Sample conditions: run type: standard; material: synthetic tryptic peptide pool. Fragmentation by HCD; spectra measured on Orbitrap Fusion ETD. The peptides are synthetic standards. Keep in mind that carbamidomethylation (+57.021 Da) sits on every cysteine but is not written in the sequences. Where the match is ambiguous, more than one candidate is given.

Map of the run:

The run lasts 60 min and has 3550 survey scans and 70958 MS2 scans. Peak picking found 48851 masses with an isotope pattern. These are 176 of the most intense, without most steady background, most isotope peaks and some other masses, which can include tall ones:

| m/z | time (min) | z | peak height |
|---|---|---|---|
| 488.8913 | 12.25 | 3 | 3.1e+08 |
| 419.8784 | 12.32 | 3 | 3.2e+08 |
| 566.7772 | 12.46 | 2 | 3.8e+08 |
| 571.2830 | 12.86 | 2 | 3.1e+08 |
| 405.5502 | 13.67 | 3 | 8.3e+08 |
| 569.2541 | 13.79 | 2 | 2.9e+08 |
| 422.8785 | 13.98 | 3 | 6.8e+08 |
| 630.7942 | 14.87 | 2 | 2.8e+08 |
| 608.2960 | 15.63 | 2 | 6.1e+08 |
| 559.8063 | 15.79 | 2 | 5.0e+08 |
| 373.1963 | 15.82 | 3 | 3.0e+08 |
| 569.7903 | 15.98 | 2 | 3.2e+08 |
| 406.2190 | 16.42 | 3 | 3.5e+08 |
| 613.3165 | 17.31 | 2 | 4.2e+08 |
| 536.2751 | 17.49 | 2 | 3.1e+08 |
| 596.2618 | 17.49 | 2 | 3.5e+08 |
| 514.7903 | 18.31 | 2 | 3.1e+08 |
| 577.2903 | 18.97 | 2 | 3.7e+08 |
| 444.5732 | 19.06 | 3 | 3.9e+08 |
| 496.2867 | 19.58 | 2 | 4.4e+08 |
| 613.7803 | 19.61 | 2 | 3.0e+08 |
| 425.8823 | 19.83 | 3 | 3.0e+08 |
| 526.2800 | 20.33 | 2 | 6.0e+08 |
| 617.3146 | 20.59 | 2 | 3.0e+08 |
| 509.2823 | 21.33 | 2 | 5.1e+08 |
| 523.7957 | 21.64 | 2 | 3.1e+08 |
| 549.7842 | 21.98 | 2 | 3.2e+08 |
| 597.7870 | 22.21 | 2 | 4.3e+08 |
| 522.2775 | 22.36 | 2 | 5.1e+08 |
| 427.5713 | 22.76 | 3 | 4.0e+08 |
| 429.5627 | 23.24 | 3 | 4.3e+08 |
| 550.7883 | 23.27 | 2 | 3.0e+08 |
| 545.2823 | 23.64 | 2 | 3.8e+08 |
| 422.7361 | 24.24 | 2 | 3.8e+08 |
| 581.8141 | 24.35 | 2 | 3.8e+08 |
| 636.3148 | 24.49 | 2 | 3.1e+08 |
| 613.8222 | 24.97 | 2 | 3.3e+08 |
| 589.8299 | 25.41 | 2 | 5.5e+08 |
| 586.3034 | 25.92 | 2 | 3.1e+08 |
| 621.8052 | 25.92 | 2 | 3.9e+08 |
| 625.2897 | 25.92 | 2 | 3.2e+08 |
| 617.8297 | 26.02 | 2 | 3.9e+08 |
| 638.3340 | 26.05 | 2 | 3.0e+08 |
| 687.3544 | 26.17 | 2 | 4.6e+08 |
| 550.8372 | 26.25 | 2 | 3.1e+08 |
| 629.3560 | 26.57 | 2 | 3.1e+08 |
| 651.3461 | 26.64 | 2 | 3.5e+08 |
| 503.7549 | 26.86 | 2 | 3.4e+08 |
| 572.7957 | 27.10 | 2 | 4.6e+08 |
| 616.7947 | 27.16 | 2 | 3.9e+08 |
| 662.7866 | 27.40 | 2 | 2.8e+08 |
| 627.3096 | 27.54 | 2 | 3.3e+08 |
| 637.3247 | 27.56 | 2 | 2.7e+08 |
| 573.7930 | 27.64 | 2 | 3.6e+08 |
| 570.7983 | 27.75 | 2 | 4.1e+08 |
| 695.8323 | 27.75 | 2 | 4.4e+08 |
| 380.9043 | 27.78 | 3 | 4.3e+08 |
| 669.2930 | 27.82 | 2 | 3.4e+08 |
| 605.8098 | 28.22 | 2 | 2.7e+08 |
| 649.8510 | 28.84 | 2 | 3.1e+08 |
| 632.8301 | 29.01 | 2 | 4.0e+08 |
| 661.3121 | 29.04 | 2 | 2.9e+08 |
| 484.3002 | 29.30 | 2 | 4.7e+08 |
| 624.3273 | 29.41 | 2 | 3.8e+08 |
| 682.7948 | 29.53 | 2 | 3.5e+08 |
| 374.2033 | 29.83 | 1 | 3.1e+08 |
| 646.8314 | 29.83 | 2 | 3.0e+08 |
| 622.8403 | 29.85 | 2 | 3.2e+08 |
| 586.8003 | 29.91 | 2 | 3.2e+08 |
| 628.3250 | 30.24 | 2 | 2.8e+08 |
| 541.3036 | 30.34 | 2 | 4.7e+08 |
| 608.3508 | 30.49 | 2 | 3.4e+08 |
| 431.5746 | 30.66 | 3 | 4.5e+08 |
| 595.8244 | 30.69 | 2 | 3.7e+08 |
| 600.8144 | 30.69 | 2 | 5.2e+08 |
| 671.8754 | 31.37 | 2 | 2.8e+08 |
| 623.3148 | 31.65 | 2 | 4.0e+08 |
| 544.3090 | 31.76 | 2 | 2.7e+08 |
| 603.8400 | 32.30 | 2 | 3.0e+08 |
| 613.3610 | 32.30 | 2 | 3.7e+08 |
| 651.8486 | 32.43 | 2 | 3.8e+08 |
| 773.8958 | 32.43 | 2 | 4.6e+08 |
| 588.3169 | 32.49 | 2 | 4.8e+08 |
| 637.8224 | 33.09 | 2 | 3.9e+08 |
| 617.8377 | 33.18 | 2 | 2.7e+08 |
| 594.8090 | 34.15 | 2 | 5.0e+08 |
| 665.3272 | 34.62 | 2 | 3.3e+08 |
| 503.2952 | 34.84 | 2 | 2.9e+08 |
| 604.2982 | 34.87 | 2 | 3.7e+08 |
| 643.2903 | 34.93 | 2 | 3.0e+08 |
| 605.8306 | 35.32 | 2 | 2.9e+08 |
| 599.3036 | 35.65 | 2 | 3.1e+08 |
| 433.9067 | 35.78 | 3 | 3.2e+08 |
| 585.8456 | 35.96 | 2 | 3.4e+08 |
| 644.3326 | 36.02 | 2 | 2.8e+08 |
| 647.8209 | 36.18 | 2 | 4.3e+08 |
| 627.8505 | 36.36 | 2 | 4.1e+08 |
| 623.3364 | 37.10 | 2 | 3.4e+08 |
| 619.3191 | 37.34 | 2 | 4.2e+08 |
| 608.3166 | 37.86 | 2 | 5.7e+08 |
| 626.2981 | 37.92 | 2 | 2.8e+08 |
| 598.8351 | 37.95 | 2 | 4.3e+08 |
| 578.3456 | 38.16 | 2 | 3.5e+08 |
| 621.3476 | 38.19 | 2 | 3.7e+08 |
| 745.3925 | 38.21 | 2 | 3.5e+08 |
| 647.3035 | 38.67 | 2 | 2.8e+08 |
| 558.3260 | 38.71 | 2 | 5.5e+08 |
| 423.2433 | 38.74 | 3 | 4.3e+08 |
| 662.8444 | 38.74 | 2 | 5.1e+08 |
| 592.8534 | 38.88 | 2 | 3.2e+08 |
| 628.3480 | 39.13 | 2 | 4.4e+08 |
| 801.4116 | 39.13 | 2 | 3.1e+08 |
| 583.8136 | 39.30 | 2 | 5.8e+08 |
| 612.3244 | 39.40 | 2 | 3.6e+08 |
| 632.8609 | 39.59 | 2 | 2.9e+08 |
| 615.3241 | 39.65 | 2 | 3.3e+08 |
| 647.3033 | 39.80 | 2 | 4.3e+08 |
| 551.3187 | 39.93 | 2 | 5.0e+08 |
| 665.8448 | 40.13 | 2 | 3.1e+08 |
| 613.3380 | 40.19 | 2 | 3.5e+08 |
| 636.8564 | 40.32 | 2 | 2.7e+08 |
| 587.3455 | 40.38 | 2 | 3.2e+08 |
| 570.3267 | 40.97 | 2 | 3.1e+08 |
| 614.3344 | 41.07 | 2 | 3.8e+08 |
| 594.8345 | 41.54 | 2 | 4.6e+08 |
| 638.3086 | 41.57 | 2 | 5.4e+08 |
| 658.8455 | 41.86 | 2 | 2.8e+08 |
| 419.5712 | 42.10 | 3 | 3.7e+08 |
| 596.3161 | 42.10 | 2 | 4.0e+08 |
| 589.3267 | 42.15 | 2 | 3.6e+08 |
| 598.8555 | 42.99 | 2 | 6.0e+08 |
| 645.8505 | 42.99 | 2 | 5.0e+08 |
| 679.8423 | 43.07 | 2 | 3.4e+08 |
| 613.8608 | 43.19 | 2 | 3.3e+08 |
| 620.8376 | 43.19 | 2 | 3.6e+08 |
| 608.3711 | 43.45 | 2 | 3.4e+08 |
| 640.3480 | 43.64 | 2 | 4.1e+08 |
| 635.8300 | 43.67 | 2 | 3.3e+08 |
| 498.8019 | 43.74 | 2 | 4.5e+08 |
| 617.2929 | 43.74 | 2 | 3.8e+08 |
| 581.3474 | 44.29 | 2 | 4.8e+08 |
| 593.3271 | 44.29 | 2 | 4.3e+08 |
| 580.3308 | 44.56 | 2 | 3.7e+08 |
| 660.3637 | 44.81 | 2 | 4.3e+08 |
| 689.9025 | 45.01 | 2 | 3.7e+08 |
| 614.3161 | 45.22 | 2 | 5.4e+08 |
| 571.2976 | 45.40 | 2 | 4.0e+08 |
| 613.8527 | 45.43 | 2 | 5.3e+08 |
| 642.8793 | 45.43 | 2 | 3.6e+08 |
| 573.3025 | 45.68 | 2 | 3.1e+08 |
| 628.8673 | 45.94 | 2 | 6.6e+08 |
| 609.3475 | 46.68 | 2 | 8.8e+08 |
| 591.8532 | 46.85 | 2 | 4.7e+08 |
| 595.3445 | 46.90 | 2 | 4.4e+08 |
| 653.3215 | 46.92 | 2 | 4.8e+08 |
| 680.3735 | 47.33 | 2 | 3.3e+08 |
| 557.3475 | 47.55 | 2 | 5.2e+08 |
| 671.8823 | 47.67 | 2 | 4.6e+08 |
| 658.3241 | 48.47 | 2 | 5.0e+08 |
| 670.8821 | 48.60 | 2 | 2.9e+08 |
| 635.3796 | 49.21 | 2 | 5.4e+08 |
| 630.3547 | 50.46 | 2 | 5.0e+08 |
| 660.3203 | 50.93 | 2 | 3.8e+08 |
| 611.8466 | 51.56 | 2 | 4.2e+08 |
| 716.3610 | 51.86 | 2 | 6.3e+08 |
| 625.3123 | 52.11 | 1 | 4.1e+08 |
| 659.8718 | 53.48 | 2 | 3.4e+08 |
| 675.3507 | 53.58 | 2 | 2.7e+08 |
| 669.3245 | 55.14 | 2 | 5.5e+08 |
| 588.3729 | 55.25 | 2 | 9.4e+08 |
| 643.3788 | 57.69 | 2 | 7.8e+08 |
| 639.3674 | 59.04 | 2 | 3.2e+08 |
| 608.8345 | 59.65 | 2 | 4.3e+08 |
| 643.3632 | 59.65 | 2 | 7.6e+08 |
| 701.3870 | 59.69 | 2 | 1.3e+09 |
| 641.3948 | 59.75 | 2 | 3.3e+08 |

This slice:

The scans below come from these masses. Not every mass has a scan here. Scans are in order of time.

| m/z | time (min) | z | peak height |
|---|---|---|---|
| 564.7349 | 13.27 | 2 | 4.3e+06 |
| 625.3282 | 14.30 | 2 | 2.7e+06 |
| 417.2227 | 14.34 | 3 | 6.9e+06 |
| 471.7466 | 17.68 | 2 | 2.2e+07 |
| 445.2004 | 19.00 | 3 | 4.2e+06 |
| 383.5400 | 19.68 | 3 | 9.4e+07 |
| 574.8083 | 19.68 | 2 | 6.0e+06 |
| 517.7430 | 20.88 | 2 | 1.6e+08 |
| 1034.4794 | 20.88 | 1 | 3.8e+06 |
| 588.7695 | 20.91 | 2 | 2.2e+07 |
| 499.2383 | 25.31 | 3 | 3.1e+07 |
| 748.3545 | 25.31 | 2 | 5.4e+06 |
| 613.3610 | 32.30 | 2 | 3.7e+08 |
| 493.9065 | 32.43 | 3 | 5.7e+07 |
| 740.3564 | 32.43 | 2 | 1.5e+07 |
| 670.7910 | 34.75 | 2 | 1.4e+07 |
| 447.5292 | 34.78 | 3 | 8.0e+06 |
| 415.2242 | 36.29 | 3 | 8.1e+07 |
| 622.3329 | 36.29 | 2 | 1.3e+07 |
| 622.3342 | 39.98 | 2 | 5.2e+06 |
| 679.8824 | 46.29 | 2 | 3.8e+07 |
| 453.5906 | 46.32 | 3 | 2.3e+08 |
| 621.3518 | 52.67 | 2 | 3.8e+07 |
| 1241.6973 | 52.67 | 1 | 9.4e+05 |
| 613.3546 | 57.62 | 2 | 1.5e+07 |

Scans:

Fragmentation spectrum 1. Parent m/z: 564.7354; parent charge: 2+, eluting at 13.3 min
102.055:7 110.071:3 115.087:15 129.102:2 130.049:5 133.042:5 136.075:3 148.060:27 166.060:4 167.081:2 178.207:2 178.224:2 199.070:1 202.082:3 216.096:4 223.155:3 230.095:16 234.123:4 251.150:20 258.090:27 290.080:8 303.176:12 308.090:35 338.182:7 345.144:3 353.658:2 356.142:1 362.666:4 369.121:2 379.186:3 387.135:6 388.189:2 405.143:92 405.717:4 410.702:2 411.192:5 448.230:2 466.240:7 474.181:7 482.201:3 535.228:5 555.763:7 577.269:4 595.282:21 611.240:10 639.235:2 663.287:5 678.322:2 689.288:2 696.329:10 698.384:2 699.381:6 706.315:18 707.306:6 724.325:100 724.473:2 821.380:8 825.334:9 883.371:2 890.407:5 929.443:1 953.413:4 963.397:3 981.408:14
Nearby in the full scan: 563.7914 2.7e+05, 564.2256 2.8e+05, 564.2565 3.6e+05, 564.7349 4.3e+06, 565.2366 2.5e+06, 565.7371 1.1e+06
Fragment ions:
- 102.06: immonium E
- 110.07: immonium H
- 130.05: y1-H2O
- 133.04: immonium C(cam)
- 148.06: y1
- 216.10: SQ internal
- 223.16: a2
- 230.10: PC-CO internal
- 251.15: b2
- 258.09: PC internal
- 290.08: y2-H2O
- 308.09: y2
- 338.18: b3
- 345.14: SQE internal
- 353.66: b6-H2O(2+)
- 356.14: EEP internal
- 362.67: b6(2+)
- 387.14: y3-H2O
- 405.14: y3
- 411.19: b7(2+)
- 448.23: b4-H2O
- 466.24: b4
- 474.18: SQEE internal
- 482.20: b8-H2O(2+)
- 577.27: b5-H2O
- 595.28: b5
- 696.33: a6
- 706.32: b6-H2O
- 707.31: b6-H2O iso1
- 724.33: b6
- 821.38: b7
- 953.41: a8
- 963.40: b8-H2O
- 981.41: b8
Candidate: IHSQEEPCE
Chance of being right: 99%

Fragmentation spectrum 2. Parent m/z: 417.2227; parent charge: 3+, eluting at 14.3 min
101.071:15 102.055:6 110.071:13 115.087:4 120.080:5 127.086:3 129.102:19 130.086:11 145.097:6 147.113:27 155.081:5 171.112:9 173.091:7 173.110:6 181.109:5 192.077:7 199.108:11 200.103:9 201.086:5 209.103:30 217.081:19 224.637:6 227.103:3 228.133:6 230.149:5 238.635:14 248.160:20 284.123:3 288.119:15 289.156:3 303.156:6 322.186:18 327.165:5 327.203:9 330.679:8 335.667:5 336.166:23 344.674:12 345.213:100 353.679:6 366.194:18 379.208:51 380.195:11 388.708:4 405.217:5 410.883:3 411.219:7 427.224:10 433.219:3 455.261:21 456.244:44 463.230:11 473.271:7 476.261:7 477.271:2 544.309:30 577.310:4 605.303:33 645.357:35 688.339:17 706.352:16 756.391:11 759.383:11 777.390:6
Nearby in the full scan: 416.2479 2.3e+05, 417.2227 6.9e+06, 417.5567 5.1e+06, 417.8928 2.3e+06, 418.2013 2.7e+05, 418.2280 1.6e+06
Fragment ions:
- 101.07: immonium Q
- 102.06: immonium E
- 110.07: immonium H
- 127.09: GP-CO internal
- 129.10: y1-H2O
- 130.09: y1-NH3
- 145.10: TA-CO internal
- 147.11: y1
- 155.08: GP internal
- 171.11: LG internal
- 173.09: TA internal
- 173.11: y3(2+)
- 181.11: a2
- 199.11: PT internal
- 200.10: AQ internal
- 209.10: b2
- 227.10: PE internal
- 228.13: y4-H2O(2+)
- 230.15: y2-H2O
- 238.64: b5(2+)
- 248.16: y2
- 284.12: GPE internal
- 303.16: b6(2+)
- 322.19: b3
- 327.17: QPT internal
- 327.20: y3-H2O
- 344.67: b7-H2O(2+)
- 345.21: y3
- 353.68: b7(2+)
- 379.21: b4
- 380.20: b8-H2O(2+)
- 411.22: prec-H2O(3+)
- 427.22: y8-H2O(2+)
- 455.26: y4-H2O
- 456.24: y4-NH3
- 473.27: y4
- 476.26: b5
- 477.27: b5 iso1
- 544.31: y5
- 577.31: a6
- 605.30: b6
- 645.36: y6
- 688.34: b7-H2O
- 706.35: b7
- 756.39: y7-H2O
- 759.38: b8-H2O
- 777.39: b8
Candidate: AHLGPETAQPTK
Chance of being right: 99%

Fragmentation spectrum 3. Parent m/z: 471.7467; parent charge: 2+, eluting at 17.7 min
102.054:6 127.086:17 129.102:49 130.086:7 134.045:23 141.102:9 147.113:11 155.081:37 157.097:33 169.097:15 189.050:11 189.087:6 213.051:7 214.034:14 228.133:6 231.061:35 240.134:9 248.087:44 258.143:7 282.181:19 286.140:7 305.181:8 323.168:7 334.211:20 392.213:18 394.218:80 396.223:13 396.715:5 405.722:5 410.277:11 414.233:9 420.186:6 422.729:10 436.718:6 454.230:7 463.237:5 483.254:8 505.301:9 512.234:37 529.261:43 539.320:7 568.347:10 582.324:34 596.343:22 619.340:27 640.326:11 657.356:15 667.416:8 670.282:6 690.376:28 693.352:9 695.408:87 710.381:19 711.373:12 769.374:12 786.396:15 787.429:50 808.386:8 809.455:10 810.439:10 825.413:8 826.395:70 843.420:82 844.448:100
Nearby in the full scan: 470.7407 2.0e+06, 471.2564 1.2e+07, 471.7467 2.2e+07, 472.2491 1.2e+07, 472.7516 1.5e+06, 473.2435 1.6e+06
Fragment ions:
- 102.05: immonium E
- 129.10: a2
- 134.05: y1
- 141.10: PA-CO internal
- 157.10: b2
- 169.10: PA internal
- 228.13: LN internal
- 231.06: y2-NH3
- 248.09: y2
- 258.14: a3
- 282.18: PAL internal
- 286.14: b3
- 396.22: b4-H2O
- 396.72: b8-NH3(2+)
- 410.28: KPAL internal
- 414.23: b4
- 463.24: prec-NH3(2+)
- 512.23: y5-NH3
- 529.26: y5
- 582.32: b6
- 640.33: y6-NH3
- 657.36: y6
- 667.42: a7
- 695.41: b7
- 769.37: y7-NH3
- 786.40: y7
- 809.46: b8
- 825.41: y8-H2O
- 826.40: y8-NH3
- 843.42: y8
Candidate: VGEKPALND
Chance of being right: 99%

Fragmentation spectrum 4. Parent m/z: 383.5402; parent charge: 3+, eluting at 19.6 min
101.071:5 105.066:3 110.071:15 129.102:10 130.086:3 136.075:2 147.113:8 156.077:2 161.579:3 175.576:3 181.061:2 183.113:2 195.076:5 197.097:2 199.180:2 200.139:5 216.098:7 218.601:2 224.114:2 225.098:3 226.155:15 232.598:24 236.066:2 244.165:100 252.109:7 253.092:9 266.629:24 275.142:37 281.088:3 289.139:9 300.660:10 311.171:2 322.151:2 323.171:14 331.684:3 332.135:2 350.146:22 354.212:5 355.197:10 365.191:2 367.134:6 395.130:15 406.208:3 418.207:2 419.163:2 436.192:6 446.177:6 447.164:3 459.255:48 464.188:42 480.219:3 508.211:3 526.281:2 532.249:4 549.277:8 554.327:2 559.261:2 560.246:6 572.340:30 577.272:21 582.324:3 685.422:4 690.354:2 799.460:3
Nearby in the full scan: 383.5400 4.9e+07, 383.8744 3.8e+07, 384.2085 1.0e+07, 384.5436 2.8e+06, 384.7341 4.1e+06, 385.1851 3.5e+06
Fragment ions:
- 101.07: immonium Q
- 110.07: immonium H
- 129.10: y1-H2O
- 130.09: y1-NH3
- 147.11: y1
- 175.58: b3(2+)
- 195.08: b2-H2O
- 216.10: SQ internal
- 224.11: HN-CO internal
- 225.10: DH-CO internal
- 226.16: y2-H2O
- 232.60: b4(2+)
- 244.17: y2
- 252.11: HN internal
- 253.09: DH internal
- 289.14: b5(2+)
- 322.15: a3
- 332.14: b3-H2O
- 350.15: b3
- 354.21: y3-H2O
- 355.20: y3-NH3
- 365.19: HNL internal
- 367.13: DHN internal
- 436.19: a4
- 446.18: b4-H2O
- 447.16: b4-NH3
- 459.26: y4
- 464.19: b4
- 480.22: DHNL internal
- 526.28: y9(2+)
- 549.28: a5
- 554.33: y5-H2O
- 559.26: b5-H2O
- 560.25: b5-NH3
- 572.34: y5
- 577.27: b5
- 685.42: y6
- 690.35: b6
- 799.46: y7
Candidate: PDHNLLSQPK
Chance of being right: 99%

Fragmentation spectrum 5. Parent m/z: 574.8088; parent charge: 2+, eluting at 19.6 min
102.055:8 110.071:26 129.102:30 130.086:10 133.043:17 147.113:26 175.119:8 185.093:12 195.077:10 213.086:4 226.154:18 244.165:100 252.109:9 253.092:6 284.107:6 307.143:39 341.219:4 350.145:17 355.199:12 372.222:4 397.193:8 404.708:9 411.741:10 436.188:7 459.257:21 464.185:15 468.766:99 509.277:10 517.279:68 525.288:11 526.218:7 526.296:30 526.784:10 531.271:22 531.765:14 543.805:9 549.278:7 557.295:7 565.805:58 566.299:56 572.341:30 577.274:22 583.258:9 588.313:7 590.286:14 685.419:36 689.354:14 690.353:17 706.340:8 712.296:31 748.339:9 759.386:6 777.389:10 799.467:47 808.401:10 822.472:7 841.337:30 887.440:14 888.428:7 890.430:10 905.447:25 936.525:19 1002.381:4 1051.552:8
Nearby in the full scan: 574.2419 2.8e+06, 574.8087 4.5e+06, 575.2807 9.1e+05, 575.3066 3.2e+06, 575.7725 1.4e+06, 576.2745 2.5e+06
The same neutral mass as scan 4, in a different charge state and at about the same time. Shared peaks include scan 4's b5, b6, y1, y2, y4, y5, y6 and y7.
Fragment ions:
- 110.07: immonium H
- 129.10: y1-H2O
- 130.09: y1-NH3
- 147.11: y1
- 185.09: a2
- 195.08: b2-H2O
- 213.09: b2
- 226.15: y2-H2O
- 244.17: y2
- 252.11: HN internal
- 253.09: DH internal
- 341.22: NLL internal
- 350.15: b3
- 355.20: y3-NH3
- 372.22: y3
- 436.19: a4
- 459.26: y4
- 464.19: b4
- 468.77: y8(2+)
- 517.28: y9-H2O(2+)
- 549.28: a5
- 565.81: prec-H2O(2+)
- 566.30: prec-NH3(2+)
- 572.34: y5
- 577.27: b5
- 685.42: y6
- 690.35: b6
- 759.39: b7-H2O
- 777.39: b7
- 799.47: y7
- 887.44: b8-H2O
- 888.43: b8-NH3
- 905.45: b8
- 936.53: y8
- 1051.55: y9
Candidate: PDHNLLSQPK
Chance of being right: 99%

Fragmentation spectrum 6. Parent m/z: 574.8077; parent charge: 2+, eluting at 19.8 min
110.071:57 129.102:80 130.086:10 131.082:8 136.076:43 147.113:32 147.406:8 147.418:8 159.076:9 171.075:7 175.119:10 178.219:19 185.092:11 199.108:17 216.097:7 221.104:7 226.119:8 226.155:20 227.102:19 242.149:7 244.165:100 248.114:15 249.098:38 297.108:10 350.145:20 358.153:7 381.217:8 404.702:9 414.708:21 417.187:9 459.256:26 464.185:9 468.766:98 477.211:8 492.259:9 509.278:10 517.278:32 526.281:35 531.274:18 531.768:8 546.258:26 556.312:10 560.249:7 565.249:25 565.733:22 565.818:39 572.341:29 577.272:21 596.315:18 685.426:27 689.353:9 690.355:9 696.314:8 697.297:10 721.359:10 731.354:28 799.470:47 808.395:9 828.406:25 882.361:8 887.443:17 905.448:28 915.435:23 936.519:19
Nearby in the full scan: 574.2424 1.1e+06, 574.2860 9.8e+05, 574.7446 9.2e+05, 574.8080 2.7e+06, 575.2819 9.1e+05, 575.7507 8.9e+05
Same neutral mass as scan 4, at another charge and at about the same time. The peaks in common include scan 4's b6, y1, y2, y4, y5, y6, y7 and y9(2+).
Fragment ions:
- 110.07: immonium H
- 129.10: y1-H2O
- 130.09: y1-NH3
- 147.11: y1
- 185.09: a2
- 216.10: SQ internal
- 226.12: QP internal
- 226.16: y2-H2O
- 244.17: y2
- 350.15: b3
- 459.26: y4
- 464.19: b4
- 468.77: y8(2+)
- 517.28: y9-H2O(2+)
- 526.28: y9(2+)
- 560.25: b5-NH3
- 572.34: y5
- 577.27: b5
- 685.43: y6
- 690.36: b6
- 799.47: y7
- 887.44: b8-H2O
- 905.45: b8
- 936.52: y8
Candidate: PDHNLLSQPK
Chance of being right: 99%

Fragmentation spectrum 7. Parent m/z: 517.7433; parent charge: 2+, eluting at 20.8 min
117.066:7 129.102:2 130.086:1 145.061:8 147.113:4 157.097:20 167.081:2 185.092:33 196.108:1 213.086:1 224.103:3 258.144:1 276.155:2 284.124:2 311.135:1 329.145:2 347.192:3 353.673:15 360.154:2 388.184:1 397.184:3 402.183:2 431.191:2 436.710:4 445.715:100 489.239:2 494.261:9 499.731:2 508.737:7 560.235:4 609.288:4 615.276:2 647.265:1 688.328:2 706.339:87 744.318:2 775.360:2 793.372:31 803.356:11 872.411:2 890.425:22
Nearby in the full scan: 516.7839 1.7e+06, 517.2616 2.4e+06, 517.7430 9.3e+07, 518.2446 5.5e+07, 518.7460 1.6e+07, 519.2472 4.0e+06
Fragment ions:
- 117.07: a2
- 129.10: y1-H2O
- 130.09: y1-NH3
- 145.06: b2
- 147.11: y1
- 157.10: SP-CO internal
- 167.08: SP-H2O internal
- 185.09: SP internal
- 213.09: PD internal
- 224.10: b3-H2O
- 258.14: y2-H2O
- 276.16: y2
- 311.14: b4-H2O
- 329.15: b4
- 347.19: y3
- 353.67: y6(2+)
- 360.15: PDF internal
- 388.18: y7-H2O(2+)
- 431.19: PDFA internal
- 436.71: y8-H2O(2+)
- 445.72: y8(2+)
- 494.26: y4
- 508.74: prec-H2O(2+)
- 560.24: PDFAE internal
- 609.29: y5
- 615.28: PSPDFA internal
- 688.33: y6-H2O
- 706.34: y6
- 775.36: y7-H2O
- 793.37: y7
- 872.41: y8-H2O
- 890.43: y8
Candidate: GSPSPDFAEK
Chance of being right: 99%

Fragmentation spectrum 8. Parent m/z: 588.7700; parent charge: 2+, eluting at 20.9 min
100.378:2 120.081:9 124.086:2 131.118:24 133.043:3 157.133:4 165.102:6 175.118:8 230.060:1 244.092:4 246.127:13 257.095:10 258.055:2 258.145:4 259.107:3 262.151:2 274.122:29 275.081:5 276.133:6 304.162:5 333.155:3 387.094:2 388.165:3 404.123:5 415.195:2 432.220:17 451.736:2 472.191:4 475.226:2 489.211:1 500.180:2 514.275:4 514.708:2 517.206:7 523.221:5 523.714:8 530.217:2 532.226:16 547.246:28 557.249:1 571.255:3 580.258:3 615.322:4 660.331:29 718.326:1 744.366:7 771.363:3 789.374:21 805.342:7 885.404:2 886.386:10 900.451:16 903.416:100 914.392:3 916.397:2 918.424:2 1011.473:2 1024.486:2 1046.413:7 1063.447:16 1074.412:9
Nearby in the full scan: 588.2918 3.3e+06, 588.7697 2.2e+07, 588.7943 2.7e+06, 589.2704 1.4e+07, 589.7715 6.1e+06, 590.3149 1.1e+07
Fragment ions:
- 133.04: immonium C(cam)
- 175.12: y1
- 244.09: NE internal
- 246.13: a2
- 274.12: b2
- 275.08: CN internal
- 304.16: y2
- 388.17: b3
- 404.12: CNE internal
- 415.20: y3-NH3
- 432.22: y3
- 489.21: a4
- 500.18: b4-NH3
- 517.21: b4
- 523.22: y8-H2O(2+)
- 523.71: y8-NH3(2+)
- 530.22: y4-NH3
- 532.23: y8(2+)
- 547.25: y4
- 580.26: prec-NH3(2+)
- 660.33: y5
- 771.36: y6-H2O
- 789.37: y6
- 885.40: y7-H2O
- 886.39: y7-NH3
- 903.42: y7
- 1046.41: y8-NH3
- 1063.45: y8
Candidate: LCNELDQER
Chance of being right: 99%

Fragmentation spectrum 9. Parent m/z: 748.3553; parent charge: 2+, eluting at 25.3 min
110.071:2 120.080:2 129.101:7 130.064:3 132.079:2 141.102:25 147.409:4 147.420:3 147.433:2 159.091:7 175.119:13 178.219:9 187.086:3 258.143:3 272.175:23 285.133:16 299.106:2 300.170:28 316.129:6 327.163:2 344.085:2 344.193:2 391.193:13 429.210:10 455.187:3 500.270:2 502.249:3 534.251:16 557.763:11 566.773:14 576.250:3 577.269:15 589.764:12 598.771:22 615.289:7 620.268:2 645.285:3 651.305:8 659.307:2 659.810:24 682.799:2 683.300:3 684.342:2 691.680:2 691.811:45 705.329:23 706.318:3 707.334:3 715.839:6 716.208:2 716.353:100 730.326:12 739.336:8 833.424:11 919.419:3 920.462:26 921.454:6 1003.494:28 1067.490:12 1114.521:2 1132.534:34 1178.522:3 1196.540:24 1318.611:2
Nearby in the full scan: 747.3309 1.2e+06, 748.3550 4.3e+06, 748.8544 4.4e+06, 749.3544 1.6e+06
Fragment ions:
- 159.09: immonium W
- 175.12: y1
- 272.18: a2
- 300.17: b2
- 316.13: WE internal
- 344.19: SKQ internal
- 391.19: y3
- 429.21: b3
- 502.25: y8-CH4SO(2+)
- 534.25: y8(2+)
- 566.77: y9-CH4SO(2+)
- 576.25: b4
- 577.27: y4
- 589.76: y9-H2O(2+)
- 598.77: y9(2+)
- 659.81: y10-CH4SO(2+)
- 682.80: y10-H2O(2+)
- 683.30: y10-NH3(2+)
- 691.81: y10(2+)
- 705.33: y5
- 716.35: prec-CH4SO(2+)
- 833.42: y6
- 920.46: y7
- 921.45: y7 iso1
- 1003.49: y8-CH4SO
- 1067.49: y8
- 1132.53: y9-CH4SO
- 1178.52: y9-H2O
- 1196.54: y9
- 1318.61: y10-CH4SO
Candidate: IWEM(ox)SKQWSER
Chance of being right: 99%

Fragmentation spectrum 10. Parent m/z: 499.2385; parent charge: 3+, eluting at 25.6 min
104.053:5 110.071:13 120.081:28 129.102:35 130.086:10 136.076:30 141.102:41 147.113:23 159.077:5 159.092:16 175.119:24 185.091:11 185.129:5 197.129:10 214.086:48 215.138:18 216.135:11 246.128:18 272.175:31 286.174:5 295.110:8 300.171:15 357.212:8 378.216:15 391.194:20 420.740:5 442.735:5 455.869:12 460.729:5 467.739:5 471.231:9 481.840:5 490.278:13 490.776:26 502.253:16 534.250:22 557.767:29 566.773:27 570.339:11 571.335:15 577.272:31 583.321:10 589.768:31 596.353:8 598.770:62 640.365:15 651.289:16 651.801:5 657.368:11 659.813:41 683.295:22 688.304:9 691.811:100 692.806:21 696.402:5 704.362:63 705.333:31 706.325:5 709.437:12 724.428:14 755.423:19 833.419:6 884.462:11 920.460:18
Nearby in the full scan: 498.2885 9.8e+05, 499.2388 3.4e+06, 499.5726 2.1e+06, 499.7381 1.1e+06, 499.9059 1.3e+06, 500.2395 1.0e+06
The same neutral mass as scan 9, at another charge and at about the same time. The peaks in common include that scan's y3, y4, y5, y6, y7, y8(2+), y9(2+) and y10(2+).
Fragment ions:
- 104.05: immonium M
- 159.09: immonium W
- 175.12: y1
- 272.18: a2
- 300.17: b2
- 391.19: y3
- 460.73: y7(2+)
- 502.25: y8-CH4SO(2+)
- 534.25: y8(2+)
- 566.77: y9-CH4SO(2+)
- 577.27: y4
- 589.77: y9-H2O(2+)
- 598.77: y9(2+)
- 659.81: y10-CH4SO(2+)
- 683.30: y10-NH3(2+)
- 688.30: y5-NH3
- 691.81: y10(2+)
- 705.33: y5
- 706.33: y5 iso1
- 833.42: y6
- 920.46: y7
Candidate: IWEM(ox)SKQWSER
Chance of being right: 99%

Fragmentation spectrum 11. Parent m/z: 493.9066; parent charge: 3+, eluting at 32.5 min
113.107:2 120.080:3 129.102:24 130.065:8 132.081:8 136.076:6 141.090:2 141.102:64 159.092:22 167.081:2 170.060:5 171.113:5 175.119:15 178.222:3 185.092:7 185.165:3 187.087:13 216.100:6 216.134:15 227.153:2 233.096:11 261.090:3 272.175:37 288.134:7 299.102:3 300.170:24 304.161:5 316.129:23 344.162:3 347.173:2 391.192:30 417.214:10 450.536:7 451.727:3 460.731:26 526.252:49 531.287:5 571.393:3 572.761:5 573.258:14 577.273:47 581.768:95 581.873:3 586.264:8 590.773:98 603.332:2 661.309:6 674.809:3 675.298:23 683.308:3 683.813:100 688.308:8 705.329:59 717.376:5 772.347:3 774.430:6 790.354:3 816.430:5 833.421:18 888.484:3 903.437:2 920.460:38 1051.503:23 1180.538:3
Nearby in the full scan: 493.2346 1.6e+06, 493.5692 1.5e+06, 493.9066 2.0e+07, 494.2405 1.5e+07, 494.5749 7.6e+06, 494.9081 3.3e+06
Against scan 10, this peptide measures about 16.00 Da lighter. The peaks in common include that scan's b2, y1, y3, y4, y5, y6, y7 and y7(2+). Shifted by that mass, divided by the ion's charge: that scan's y8(2+) to 526.25, y9(2+) to 590.77, y10(2+) to 683.81.
Fragment ions:
- 159.09: immonium W
- 175.12: y1
- 216.13: SK internal
- 233.10: EM-CO internal
- 261.09: EM internal
- 272.18: a2
- 288.13: WE-CO internal
- 300.17: b2
- 304.16: y2
- 316.13: WE internal
- 344.16: y5-H2O(2+)
- 347.17: MSK internal
- 391.19: y3
- 417.21: y6(2+)
- 451.73: y7-H2O(2+)
- 460.73: y7(2+)
- 526.25: y8(2+)
- 577.27: y4
- 581.77: y9-H2O(2+)
- 590.77: y9(2+)
- 674.81: y10-H2O(2+)
- 675.30: y10-NH3(2+)
- 683.81: y10(2+)
- 688.31: y5-NH3
- 705.33: y5
- 833.42: y6
- 903.44: b7
- 920.46: y7
- 1051.50: y8
- 1180.54: y9
Candidate: IWEMSKQWSER
Chance of being right: 99%

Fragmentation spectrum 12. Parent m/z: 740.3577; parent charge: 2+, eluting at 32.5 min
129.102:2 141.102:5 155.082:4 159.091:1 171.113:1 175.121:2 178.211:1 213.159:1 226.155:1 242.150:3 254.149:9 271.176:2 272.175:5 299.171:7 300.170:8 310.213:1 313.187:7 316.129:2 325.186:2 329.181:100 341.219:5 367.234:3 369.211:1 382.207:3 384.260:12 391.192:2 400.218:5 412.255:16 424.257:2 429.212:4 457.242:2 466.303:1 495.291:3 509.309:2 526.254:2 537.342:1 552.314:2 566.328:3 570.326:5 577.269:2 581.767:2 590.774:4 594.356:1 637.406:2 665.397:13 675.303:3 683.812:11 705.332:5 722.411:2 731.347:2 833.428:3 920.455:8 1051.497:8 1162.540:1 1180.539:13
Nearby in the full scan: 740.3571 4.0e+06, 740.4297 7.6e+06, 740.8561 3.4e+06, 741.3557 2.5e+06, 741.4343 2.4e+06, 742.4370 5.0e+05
The same neutral mass as scan 11, at another charge and at about the same time. Recurring here: that scan's y5, y6, y7, y8, y8(2+), y9, y9(2+) and y10(2+).
Fragment ions:
- 159.09: immonium W
- 175.12: y1
- 272.18: a2
- 300.17: b2
- 391.19: y3
- 429.21: b3
- 526.25: y8(2+)
- 577.27: y4
- 581.77: y9-H2O(2+)
- 590.77: y9(2+)
- 675.30: y10-NH3(2+)
- 683.81: y10(2+)
- 705.33: y5
- 731.35: prec-H2O(2+)
- 833.43: y6
- 920.46: y7
- 1051.50: y8
- 1162.54: y9-H2O
- 1180.54: y9
Candidate: IWEMSKQWSER
Chance of being right: 99%

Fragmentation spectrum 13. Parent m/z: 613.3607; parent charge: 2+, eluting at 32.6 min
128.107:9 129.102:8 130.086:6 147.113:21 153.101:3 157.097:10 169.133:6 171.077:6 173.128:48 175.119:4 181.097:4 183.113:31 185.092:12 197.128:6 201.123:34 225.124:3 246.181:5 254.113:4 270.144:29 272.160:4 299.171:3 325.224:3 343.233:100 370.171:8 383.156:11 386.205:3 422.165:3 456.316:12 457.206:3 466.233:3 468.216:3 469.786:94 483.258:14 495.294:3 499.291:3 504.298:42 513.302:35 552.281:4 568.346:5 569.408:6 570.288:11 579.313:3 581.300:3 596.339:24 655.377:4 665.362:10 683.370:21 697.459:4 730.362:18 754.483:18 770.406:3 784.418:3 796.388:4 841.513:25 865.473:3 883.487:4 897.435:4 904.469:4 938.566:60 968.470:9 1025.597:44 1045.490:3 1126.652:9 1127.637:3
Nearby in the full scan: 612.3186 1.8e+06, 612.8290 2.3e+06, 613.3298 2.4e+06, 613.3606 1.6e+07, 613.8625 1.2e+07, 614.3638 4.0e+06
Fragment ions:
- 129.10: y1-H2O
- 130.09: y1-NH3
- 147.11: y1
- 157.10: SP-CO internal
- 169.13: PV-CO internal
- 173.13: a2
- 183.11: b2-H2O
- 185.09: SP internal
- 197.13: PV internal
- 201.12: b2
- 246.18: y2
- 270.14: b3-H2O
- 299.17: GQL internal
- 325.22: y3-H2O
- 343.23: y3
- 370.17: PSGQ internal
- 386.21: SGQL internal
- 456.32: y4
- 469.79: y9(2+)
- 483.26: PSGQL internal
- 504.30: y10-H2O(2+)
- 513.30: y10(2+)
- 596.34: PSGQLI internal
- 697.46: y6
- 754.48: y7
- 770.41: b8
- 841.51: y8
- 865.47: b9-H2O
- 883.49: b9
- 938.57: y9
- 1025.60: y10
- 1126.65: y11
- 1127.64: y11 iso1
Candidate: VTSPSGQLIPVK
Chance of being right: 99%

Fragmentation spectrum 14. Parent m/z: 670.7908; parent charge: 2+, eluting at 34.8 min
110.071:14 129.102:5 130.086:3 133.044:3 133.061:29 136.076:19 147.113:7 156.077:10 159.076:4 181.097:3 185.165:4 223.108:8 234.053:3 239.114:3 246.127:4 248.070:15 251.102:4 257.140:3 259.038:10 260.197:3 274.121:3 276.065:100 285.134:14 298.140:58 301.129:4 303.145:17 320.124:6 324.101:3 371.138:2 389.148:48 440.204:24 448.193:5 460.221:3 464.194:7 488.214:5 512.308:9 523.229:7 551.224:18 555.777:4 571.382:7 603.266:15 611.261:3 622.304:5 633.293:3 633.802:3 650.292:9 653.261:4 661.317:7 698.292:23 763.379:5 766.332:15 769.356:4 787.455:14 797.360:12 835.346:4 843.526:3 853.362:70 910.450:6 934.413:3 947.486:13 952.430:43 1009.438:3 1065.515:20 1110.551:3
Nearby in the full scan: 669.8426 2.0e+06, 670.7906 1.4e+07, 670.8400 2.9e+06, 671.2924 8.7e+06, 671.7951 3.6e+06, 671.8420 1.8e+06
Fragment ions:
- 110.07: immonium H
- 133.04: immonium C(cam)
- 136.08: immonium Y
- 156.08: y1
- 223.11: SY-CO internal
- 246.13: CL-CO internal
- 248.07: a2
- 251.10: SY internal
- 274.12: CL internal
- 276.07: b2
- 285.13: y2-H2O
- 301.13: YH internal
- 303.15: y2
- 371.14: b3-H2O
- 389.15: b3
- 440.20: y3
- 448.19: YHF internal
- 460.22: a4
- 464.19: YYH internal
- 488.21: b4
- 551.22: SYYH internal
- 603.27: y4
- 611.26: YYHF internal
- 766.33: y5
- 835.35: y6-H2O
- 853.36: y6
- 934.41: y7-H2O
- 952.43: y7
- 1065.52: y8
Candidate: DCLVSYYHFH
Chance of being right: 99%

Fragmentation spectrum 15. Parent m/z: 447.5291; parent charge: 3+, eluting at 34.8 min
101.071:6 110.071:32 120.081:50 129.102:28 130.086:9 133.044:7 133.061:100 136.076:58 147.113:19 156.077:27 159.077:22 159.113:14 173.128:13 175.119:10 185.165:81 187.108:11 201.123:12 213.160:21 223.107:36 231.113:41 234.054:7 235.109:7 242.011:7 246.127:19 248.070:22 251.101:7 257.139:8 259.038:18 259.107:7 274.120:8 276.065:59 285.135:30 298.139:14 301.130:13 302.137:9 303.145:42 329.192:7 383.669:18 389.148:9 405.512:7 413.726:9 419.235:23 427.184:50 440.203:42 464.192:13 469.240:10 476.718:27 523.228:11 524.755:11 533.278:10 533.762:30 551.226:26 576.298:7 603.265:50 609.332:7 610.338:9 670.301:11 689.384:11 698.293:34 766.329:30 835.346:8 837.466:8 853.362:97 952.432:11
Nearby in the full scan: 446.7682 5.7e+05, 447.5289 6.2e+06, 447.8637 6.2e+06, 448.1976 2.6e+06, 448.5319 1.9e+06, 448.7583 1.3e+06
The same neutral mass as scan 14, in a different charge state and at about the same time. Shared peaks include scan 14's b3, y1, y2, y3, y4, y5, y6 and y7.
Fragment ions:
- 110.07: immonium H
- 120.08: immonium F
- 133.04: immonium C(cam)
- 136.08: immonium Y
- 156.08: y1
- 159.11: VS-CO internal
- 185.17: LV-CO internal
- 187.11: VS internal
- 213.16: LV internal
- 223.11: SY-CO internal
- 246.13: CL-CO internal
- 248.07: a2
- 251.10: SY internal
- 274.12: CL internal
- 276.07: b2
- 285.14: y2-H2O
- 301.13: YH internal
- 302.14: y4(2+)
- 303.15: y2
- 383.67: y5(2+)
- 389.15: b3
- 427.18: y6(2+)
- 440.20: y3
- 464.19: YYH internal
- 476.72: y7(2+)
- 551.23: SYYH internal
- 603.27: y4
- 766.33: y5
- 835.35: y6-H2O
- 853.36: y6
- 952.43: y7
Candidate: DCLVSYYHFH
Chance of being right: 99%

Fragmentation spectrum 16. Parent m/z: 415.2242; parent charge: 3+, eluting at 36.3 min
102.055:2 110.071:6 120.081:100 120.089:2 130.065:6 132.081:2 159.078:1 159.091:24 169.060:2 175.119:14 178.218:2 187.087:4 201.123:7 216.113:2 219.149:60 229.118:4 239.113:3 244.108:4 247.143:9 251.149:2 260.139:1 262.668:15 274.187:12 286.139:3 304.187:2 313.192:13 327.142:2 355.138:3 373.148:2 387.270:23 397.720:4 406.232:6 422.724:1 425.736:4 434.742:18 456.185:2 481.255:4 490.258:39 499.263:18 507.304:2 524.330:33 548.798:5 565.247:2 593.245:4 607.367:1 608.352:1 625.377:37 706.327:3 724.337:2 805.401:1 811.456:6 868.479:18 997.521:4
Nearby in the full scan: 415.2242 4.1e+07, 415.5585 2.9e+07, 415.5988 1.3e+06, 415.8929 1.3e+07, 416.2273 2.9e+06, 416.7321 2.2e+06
Fragment ions:
- 102.06: immonium E
- 110.07: immonium H
- 120.08: immonium F
- 159.09: immonium W
- 175.12: y1
- 201.12: VE-CO internal
- 216.11: GW-CO internal
- 219.15: a2
- 229.12: VE internal
- 239.11: TH internal
- 244.11: GW internal
- 247.14: b2
- 251.15: HL internal
- 262.67: y4(2+)
- 274.19: y2
- 286.14: VEG internal
- 304.19: y5-H2O(2+)
- 313.19: y5(2+)
- 355.14: EGW-H2O internal
- 373.15: EGW internal
- 387.27: y3
- 397.72: y6-NH3(2+)
- 406.23: y6(2+)
- 425.74: y7-H2O(2+)
- 434.74: y7(2+)
- 490.26: y8-H2O(2+)
- 499.26: y8(2+)
- 507.30: y4-NH3
- 524.33: y4
- 548.80: y9(2+)
- 607.37: y5-H2O
- 608.35: y5-NH3
- 625.38: y5
- 811.46: y6
- 868.48: y7
- 997.52: y8
Candidate: FVEGWTHLVR
Chance of being right: 99%

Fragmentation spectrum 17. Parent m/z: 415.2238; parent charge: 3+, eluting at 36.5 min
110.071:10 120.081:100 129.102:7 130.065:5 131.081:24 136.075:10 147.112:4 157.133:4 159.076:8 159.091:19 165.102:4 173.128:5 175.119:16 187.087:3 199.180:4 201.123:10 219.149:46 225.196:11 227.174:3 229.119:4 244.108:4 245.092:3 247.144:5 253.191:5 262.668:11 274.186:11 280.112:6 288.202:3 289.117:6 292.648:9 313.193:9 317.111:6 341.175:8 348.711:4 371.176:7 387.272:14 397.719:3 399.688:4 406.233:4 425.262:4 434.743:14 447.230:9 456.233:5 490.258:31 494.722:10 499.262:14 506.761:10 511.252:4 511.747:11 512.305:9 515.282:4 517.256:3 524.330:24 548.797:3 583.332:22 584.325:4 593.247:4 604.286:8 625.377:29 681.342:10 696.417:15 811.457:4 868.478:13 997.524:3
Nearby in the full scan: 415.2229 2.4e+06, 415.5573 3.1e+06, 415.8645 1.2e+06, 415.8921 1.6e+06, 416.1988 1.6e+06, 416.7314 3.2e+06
Same precursor as scan 16 and at about the same time. Shared peaks include scan 16's y5(2+), y6, y6(2+), y7, y7(2+), y8, y8(2+) and y9(2+).
Fragment ions:
- 110.07: immonium H
- 120.08: immonium F
- 159.09: immonium W
- 175.12: y1
- 201.12: VE-CO internal
- 219.15: a2
- 229.12: VE internal
- 244.11: GW internal
- 247.14: b2
- 262.67: y4(2+)
- 274.19: y2
- 313.19: y5(2+)
- 387.27: y3
- 397.72: y6-NH3(2+)
- 406.23: y6(2+)
- 434.74: y7(2+)
- 490.26: y8-H2O(2+)
- 499.26: y8(2+)
- 524.33: y4
- 548.80: y9(2+)
- 625.38: y5
- 811.46: y6
- 868.48: y7
- 997.52: y8
Candidate: FVEGWTHLVR
Chance of being right: 99%

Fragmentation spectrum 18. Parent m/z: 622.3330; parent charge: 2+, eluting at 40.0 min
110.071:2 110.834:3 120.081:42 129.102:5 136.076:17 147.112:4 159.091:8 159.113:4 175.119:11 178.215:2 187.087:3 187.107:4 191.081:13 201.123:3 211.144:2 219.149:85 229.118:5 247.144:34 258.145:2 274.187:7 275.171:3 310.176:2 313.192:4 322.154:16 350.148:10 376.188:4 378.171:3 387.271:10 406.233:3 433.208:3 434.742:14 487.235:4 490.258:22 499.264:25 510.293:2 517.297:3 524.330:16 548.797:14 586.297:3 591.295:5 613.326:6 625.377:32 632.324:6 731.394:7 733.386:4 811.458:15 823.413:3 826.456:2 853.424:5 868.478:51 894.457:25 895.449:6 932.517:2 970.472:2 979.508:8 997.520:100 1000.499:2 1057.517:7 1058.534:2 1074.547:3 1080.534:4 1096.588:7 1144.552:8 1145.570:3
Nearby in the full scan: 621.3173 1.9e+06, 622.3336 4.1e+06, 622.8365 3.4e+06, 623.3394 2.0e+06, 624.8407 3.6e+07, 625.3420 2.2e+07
Same neutral mass as scan 16, at another charge, but 4 min later. The peaks in common include scan 16's y5(2+), y6, y6(2+), y7, y7(2+), y8, y8(2+) and y9(2+).
Fragment ions:
- 110.07: immonium H
- 120.08: immonium F
- 159.09: immonium W
- 175.12: y1
- 201.12: VE-CO internal
- 219.15: a2
- 229.12: VE internal
- 247.14: b2
- 274.19: y2
- 313.19: y5(2+)
- 376.19: b3
- 387.27: y3
- 406.23: y6(2+)
- 433.21: b4
- 434.74: y7(2+)
- 490.26: y8-H2O(2+)
- 499.26: y8(2+)
- 524.33: y4
- 548.80: y9(2+)
- 613.33: prec-H2O(2+)
- 625.38: y5
- 811.46: y6
- 868.48: y7
- 970.47: b8
- 979.51: y8-H2O
- 997.52: y8
- 1096.59: y9
Candidate: FVEGWTHLVR
Chance of being right: 99%

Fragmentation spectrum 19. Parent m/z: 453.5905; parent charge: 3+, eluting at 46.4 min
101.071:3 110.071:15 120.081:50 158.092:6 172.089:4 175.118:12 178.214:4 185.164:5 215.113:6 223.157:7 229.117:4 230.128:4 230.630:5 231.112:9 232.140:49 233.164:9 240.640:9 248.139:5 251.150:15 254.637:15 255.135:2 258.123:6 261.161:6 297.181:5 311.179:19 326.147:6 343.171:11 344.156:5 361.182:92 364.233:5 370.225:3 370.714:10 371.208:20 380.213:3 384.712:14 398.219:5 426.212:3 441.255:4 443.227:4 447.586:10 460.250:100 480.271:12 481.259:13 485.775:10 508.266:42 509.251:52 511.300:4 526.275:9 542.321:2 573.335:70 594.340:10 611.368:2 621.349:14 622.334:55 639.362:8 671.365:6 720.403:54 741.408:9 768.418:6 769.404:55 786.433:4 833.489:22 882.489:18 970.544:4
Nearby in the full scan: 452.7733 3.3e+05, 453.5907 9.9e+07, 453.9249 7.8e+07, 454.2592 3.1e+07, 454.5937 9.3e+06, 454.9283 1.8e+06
Fragment ions:
- 101.07: a1
- 110.07: immonium H
- 120.08: immonium F
- 158.09: y1-NH3
- 172.09: y3-H2O(2+)
- 175.12: y1
- 215.11: y2-NH3
- 223.16: LH-CO internal
- 229.12: VE internal
- 230.63: y4(2+)
- 232.14: y2
- 233.16: FL-CO internal
- 248.14: a2
- 251.15: LH internal
- 254.64: b4-H2O(2+)
- 255.14: b4-H2O(2+) iso1
- 258.12: b2-H2O
- 261.16: FL internal
- 311.18: b5-H2O(2+)
- 343.17: y3-H2O
- 344.16: y3-NH3
- 361.18: y3
- 364.23: LHL internal
- 371.21: b3-H2O
- 384.71: b6-H2O(2+)
- 398.22: FLH internal
- 441.26: b7-H2O(2+)
- 443.23: y4-NH3
- 447.59: prec-H2O(3+)
- 460.25: y4
- 485.78: y8(2+)
- 508.27: b4-H2O
- 509.25: b4-NH3
- 511.30: FLHL internal
- 526.28: b4
- 542.32: y9(2+)
- 573.34: y5
- 611.37: a5
- 621.35: b5-H2O
- 622.33: b5-NH3
- 639.36: b5
- 720.40: y6
- 768.42: b6-H2O
- 769.40: b6-NH3
- 786.43: b6
- 833.49: y7
- 882.49: b7-NH3
- 970.54: y8
Candidate: QFLHLFLVEGR
Chance of being right: 99%

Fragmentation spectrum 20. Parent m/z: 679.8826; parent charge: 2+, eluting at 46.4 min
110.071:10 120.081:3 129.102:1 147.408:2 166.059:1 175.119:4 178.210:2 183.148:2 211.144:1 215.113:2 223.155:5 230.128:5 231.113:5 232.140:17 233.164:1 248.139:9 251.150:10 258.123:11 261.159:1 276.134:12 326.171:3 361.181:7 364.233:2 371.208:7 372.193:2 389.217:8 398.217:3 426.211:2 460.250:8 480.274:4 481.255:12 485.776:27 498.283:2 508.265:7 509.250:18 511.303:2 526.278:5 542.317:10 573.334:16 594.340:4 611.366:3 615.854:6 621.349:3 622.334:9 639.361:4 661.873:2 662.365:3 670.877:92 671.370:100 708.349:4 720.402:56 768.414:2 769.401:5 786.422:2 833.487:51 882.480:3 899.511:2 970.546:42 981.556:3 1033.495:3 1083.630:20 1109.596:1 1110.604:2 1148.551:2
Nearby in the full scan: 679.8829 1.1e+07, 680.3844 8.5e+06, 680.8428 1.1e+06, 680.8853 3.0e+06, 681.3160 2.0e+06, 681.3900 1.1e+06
Same neutral mass as scan 19, in a different charge state and at about the same time. The peaks in common include scan 19's y3, y4, y5, y6, y7, y8, y8(2+) and y9(2+).
Fragment ions:
- 110.07: immonium H
- 120.08: immonium F
- 175.12: y1
- 215.11: y2-NH3
- 223.16: LH-CO internal
- 232.14: y2
- 233.16: FL-CO internal
- 248.14: a2
- 251.15: LH internal
- 258.12: b2-H2O
- 261.16: FL internal
- 276.13: b2
- 361.18: y3
- 364.23: LHL internal
- 371.21: b3-H2O
- 372.19: b3-NH3
- 389.22: b3
- 398.22: FLH internal
- 460.25: y4
- 485.78: y8(2+)
- 498.28: a4
- 508.27: b4-H2O
- 509.25: b4-NH3
- 511.30: FLHL internal
- 526.28: b4
- 542.32: y9(2+)
- 573.33: y5
- 611.37: a5
- 615.85: y10(2+)
- 621.35: b5-H2O
- 622.33: b5-NH3
- 639.36: b5
- 670.88: prec-H2O(2+)
- 671.37: prec-NH3(2+)
- 720.40: y6
- 768.41: b6-H2O
- 769.40: b6-NH3
- 786.42: b6
- 833.49: y7
- 882.48: b7-NH3
- 899.51: b7
- 970.55: y8
- 981.56: b8-NH3
- 1083.63: y9
- 1110.60: b9-NH3
Candidate: QFLHLFLVEGR
Chance of being right: 99%

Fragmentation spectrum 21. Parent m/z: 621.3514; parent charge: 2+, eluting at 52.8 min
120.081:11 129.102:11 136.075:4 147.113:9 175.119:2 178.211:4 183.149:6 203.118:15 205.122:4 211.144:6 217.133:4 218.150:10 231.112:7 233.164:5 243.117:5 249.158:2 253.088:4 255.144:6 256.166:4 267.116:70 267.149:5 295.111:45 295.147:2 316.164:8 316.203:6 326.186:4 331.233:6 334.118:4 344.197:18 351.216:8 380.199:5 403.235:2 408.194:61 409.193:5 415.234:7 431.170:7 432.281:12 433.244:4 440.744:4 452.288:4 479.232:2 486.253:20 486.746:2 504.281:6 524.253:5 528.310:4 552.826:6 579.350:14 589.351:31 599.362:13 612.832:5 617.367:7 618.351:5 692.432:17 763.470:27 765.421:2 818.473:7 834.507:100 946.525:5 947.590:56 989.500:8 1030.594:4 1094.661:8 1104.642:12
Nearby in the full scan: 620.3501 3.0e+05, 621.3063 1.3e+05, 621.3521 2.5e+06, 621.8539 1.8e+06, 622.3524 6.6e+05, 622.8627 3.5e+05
Fragment ions:
- 120.08: immonium F
- 129.10: y1-H2O
- 147.11: y1
- 218.15: y2
- 231.11: b2-CH4SO
- 256.17: IAA internal
- 267.12: a2
- 295.11: b2
- 331.23: y3
- 344.20: b3-CH4SO
- 380.20: a3
- 403.24: FIAA internal
- 408.19: b3
- 409.19: b3 iso1
- 415.23: b4-CH4SO
- 432.28: y4
- 433.24: ALFT internal
- 479.23: b4
- 579.35: y5
- 589.35: prec-CH4SO(2+)
- 599.36: b6-CH4SO
- 612.83: prec-NH3(2+)
- 692.43: y6
- 763.47: y7
- 834.51: y8
- 947.59: y9
- 1094.66: y10
Candidate: M(ox)FIAALFTIAK
Chance of being right: 99%

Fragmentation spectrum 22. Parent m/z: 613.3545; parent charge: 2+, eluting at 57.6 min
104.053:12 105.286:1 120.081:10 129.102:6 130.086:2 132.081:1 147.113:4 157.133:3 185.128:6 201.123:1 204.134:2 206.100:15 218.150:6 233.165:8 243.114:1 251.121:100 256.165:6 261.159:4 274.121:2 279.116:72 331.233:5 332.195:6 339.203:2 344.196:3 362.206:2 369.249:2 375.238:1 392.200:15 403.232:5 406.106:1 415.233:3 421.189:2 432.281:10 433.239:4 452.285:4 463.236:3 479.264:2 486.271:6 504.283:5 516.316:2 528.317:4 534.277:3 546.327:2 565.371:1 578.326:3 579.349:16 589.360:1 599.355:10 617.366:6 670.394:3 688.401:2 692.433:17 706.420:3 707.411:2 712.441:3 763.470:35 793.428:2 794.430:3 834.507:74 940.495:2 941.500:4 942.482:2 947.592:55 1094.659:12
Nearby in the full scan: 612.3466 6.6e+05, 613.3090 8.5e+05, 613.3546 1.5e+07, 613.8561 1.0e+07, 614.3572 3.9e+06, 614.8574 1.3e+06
Relative to scan 21, this peptide measures about 15.99 Da lighter. The peaks in common include scan 21's y3, y4, y5, y6, y7, y8, y9 and y10. Shifted by that mass: that scan's b2 to 279.12, b3 to 392.20, b4 to 463.24.
Fragment ions:
- 104.05: immonium M
- 120.08: immonium F
- 129.10: y1-H2O
- 130.09: y1-NH3
- 147.11: y1
- 157.13: IA-CO internal
- 185.13: IA internal
- 201.12: y2-NH3
- 218.15: y2
- 233.17: FI-CO internal
- 251.12: a2
- 256.17: IAA internal
- 261.16: FI internal
- 279.12: b2
- 331.23: y3
- 332.20: FIA internal
- 344.20: LFT-H2O internal
- 362.21: LFT internal
- 369.25: IAAL internal
- 392.20: b3
- 403.23: FIAA internal
- 432.28: y4
- 433.24: ALFT internal
- 463.24: b4
- 534.28: b5
- 579.35: y5
- 692.43: y6
- 763.47: y7
- 794.43: b7
- 834.51: y8
- 947.59: y9
- 1094.66: y10
Candidate: MFIAALFTIAK
Chance of being right: 99%

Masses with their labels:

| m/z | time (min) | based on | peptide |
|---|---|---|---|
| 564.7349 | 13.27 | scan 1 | IHSQEEPCE |
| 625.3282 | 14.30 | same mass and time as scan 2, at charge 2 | AHLGPETAQPTK |
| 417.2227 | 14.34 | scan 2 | AHLGPETAQPTK |
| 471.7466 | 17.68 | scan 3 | VGEKPALND |
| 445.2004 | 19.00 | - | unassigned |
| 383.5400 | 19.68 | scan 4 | PDHNLLSQPK |
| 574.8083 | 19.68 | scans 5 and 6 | PDHNLLSQPK |
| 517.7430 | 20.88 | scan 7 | GSPSPDFAEK |
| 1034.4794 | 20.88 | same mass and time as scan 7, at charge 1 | GSPSPDFAEK |
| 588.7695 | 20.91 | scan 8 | LCNELDQER |
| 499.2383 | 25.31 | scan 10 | IWEM(ox)SKQWSER |
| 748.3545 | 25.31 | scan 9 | IWEM(ox)SKQWSER |
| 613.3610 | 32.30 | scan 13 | VTSPSGQLIPVK |
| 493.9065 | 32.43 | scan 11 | IWEMSKQWSER |
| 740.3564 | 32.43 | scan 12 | IWEMSKQWSER |
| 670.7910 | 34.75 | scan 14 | DCLVSYYHFH |
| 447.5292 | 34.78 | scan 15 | DCLVSYYHFH |
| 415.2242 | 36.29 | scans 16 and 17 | FVEGWTHLVR |
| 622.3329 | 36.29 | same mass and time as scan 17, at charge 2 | FVEGWTHLVR |
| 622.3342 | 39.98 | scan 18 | FVEGWTHLVR |
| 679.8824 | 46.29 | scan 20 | QFLHLFLVEGR |
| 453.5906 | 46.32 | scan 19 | QFLHLFLVEGR |
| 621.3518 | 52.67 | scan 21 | M(ox)FIAALFTIAK |
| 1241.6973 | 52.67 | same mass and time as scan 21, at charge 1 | M(ox)FIAALFTIAK |
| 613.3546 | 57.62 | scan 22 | MFIAALFTIAK |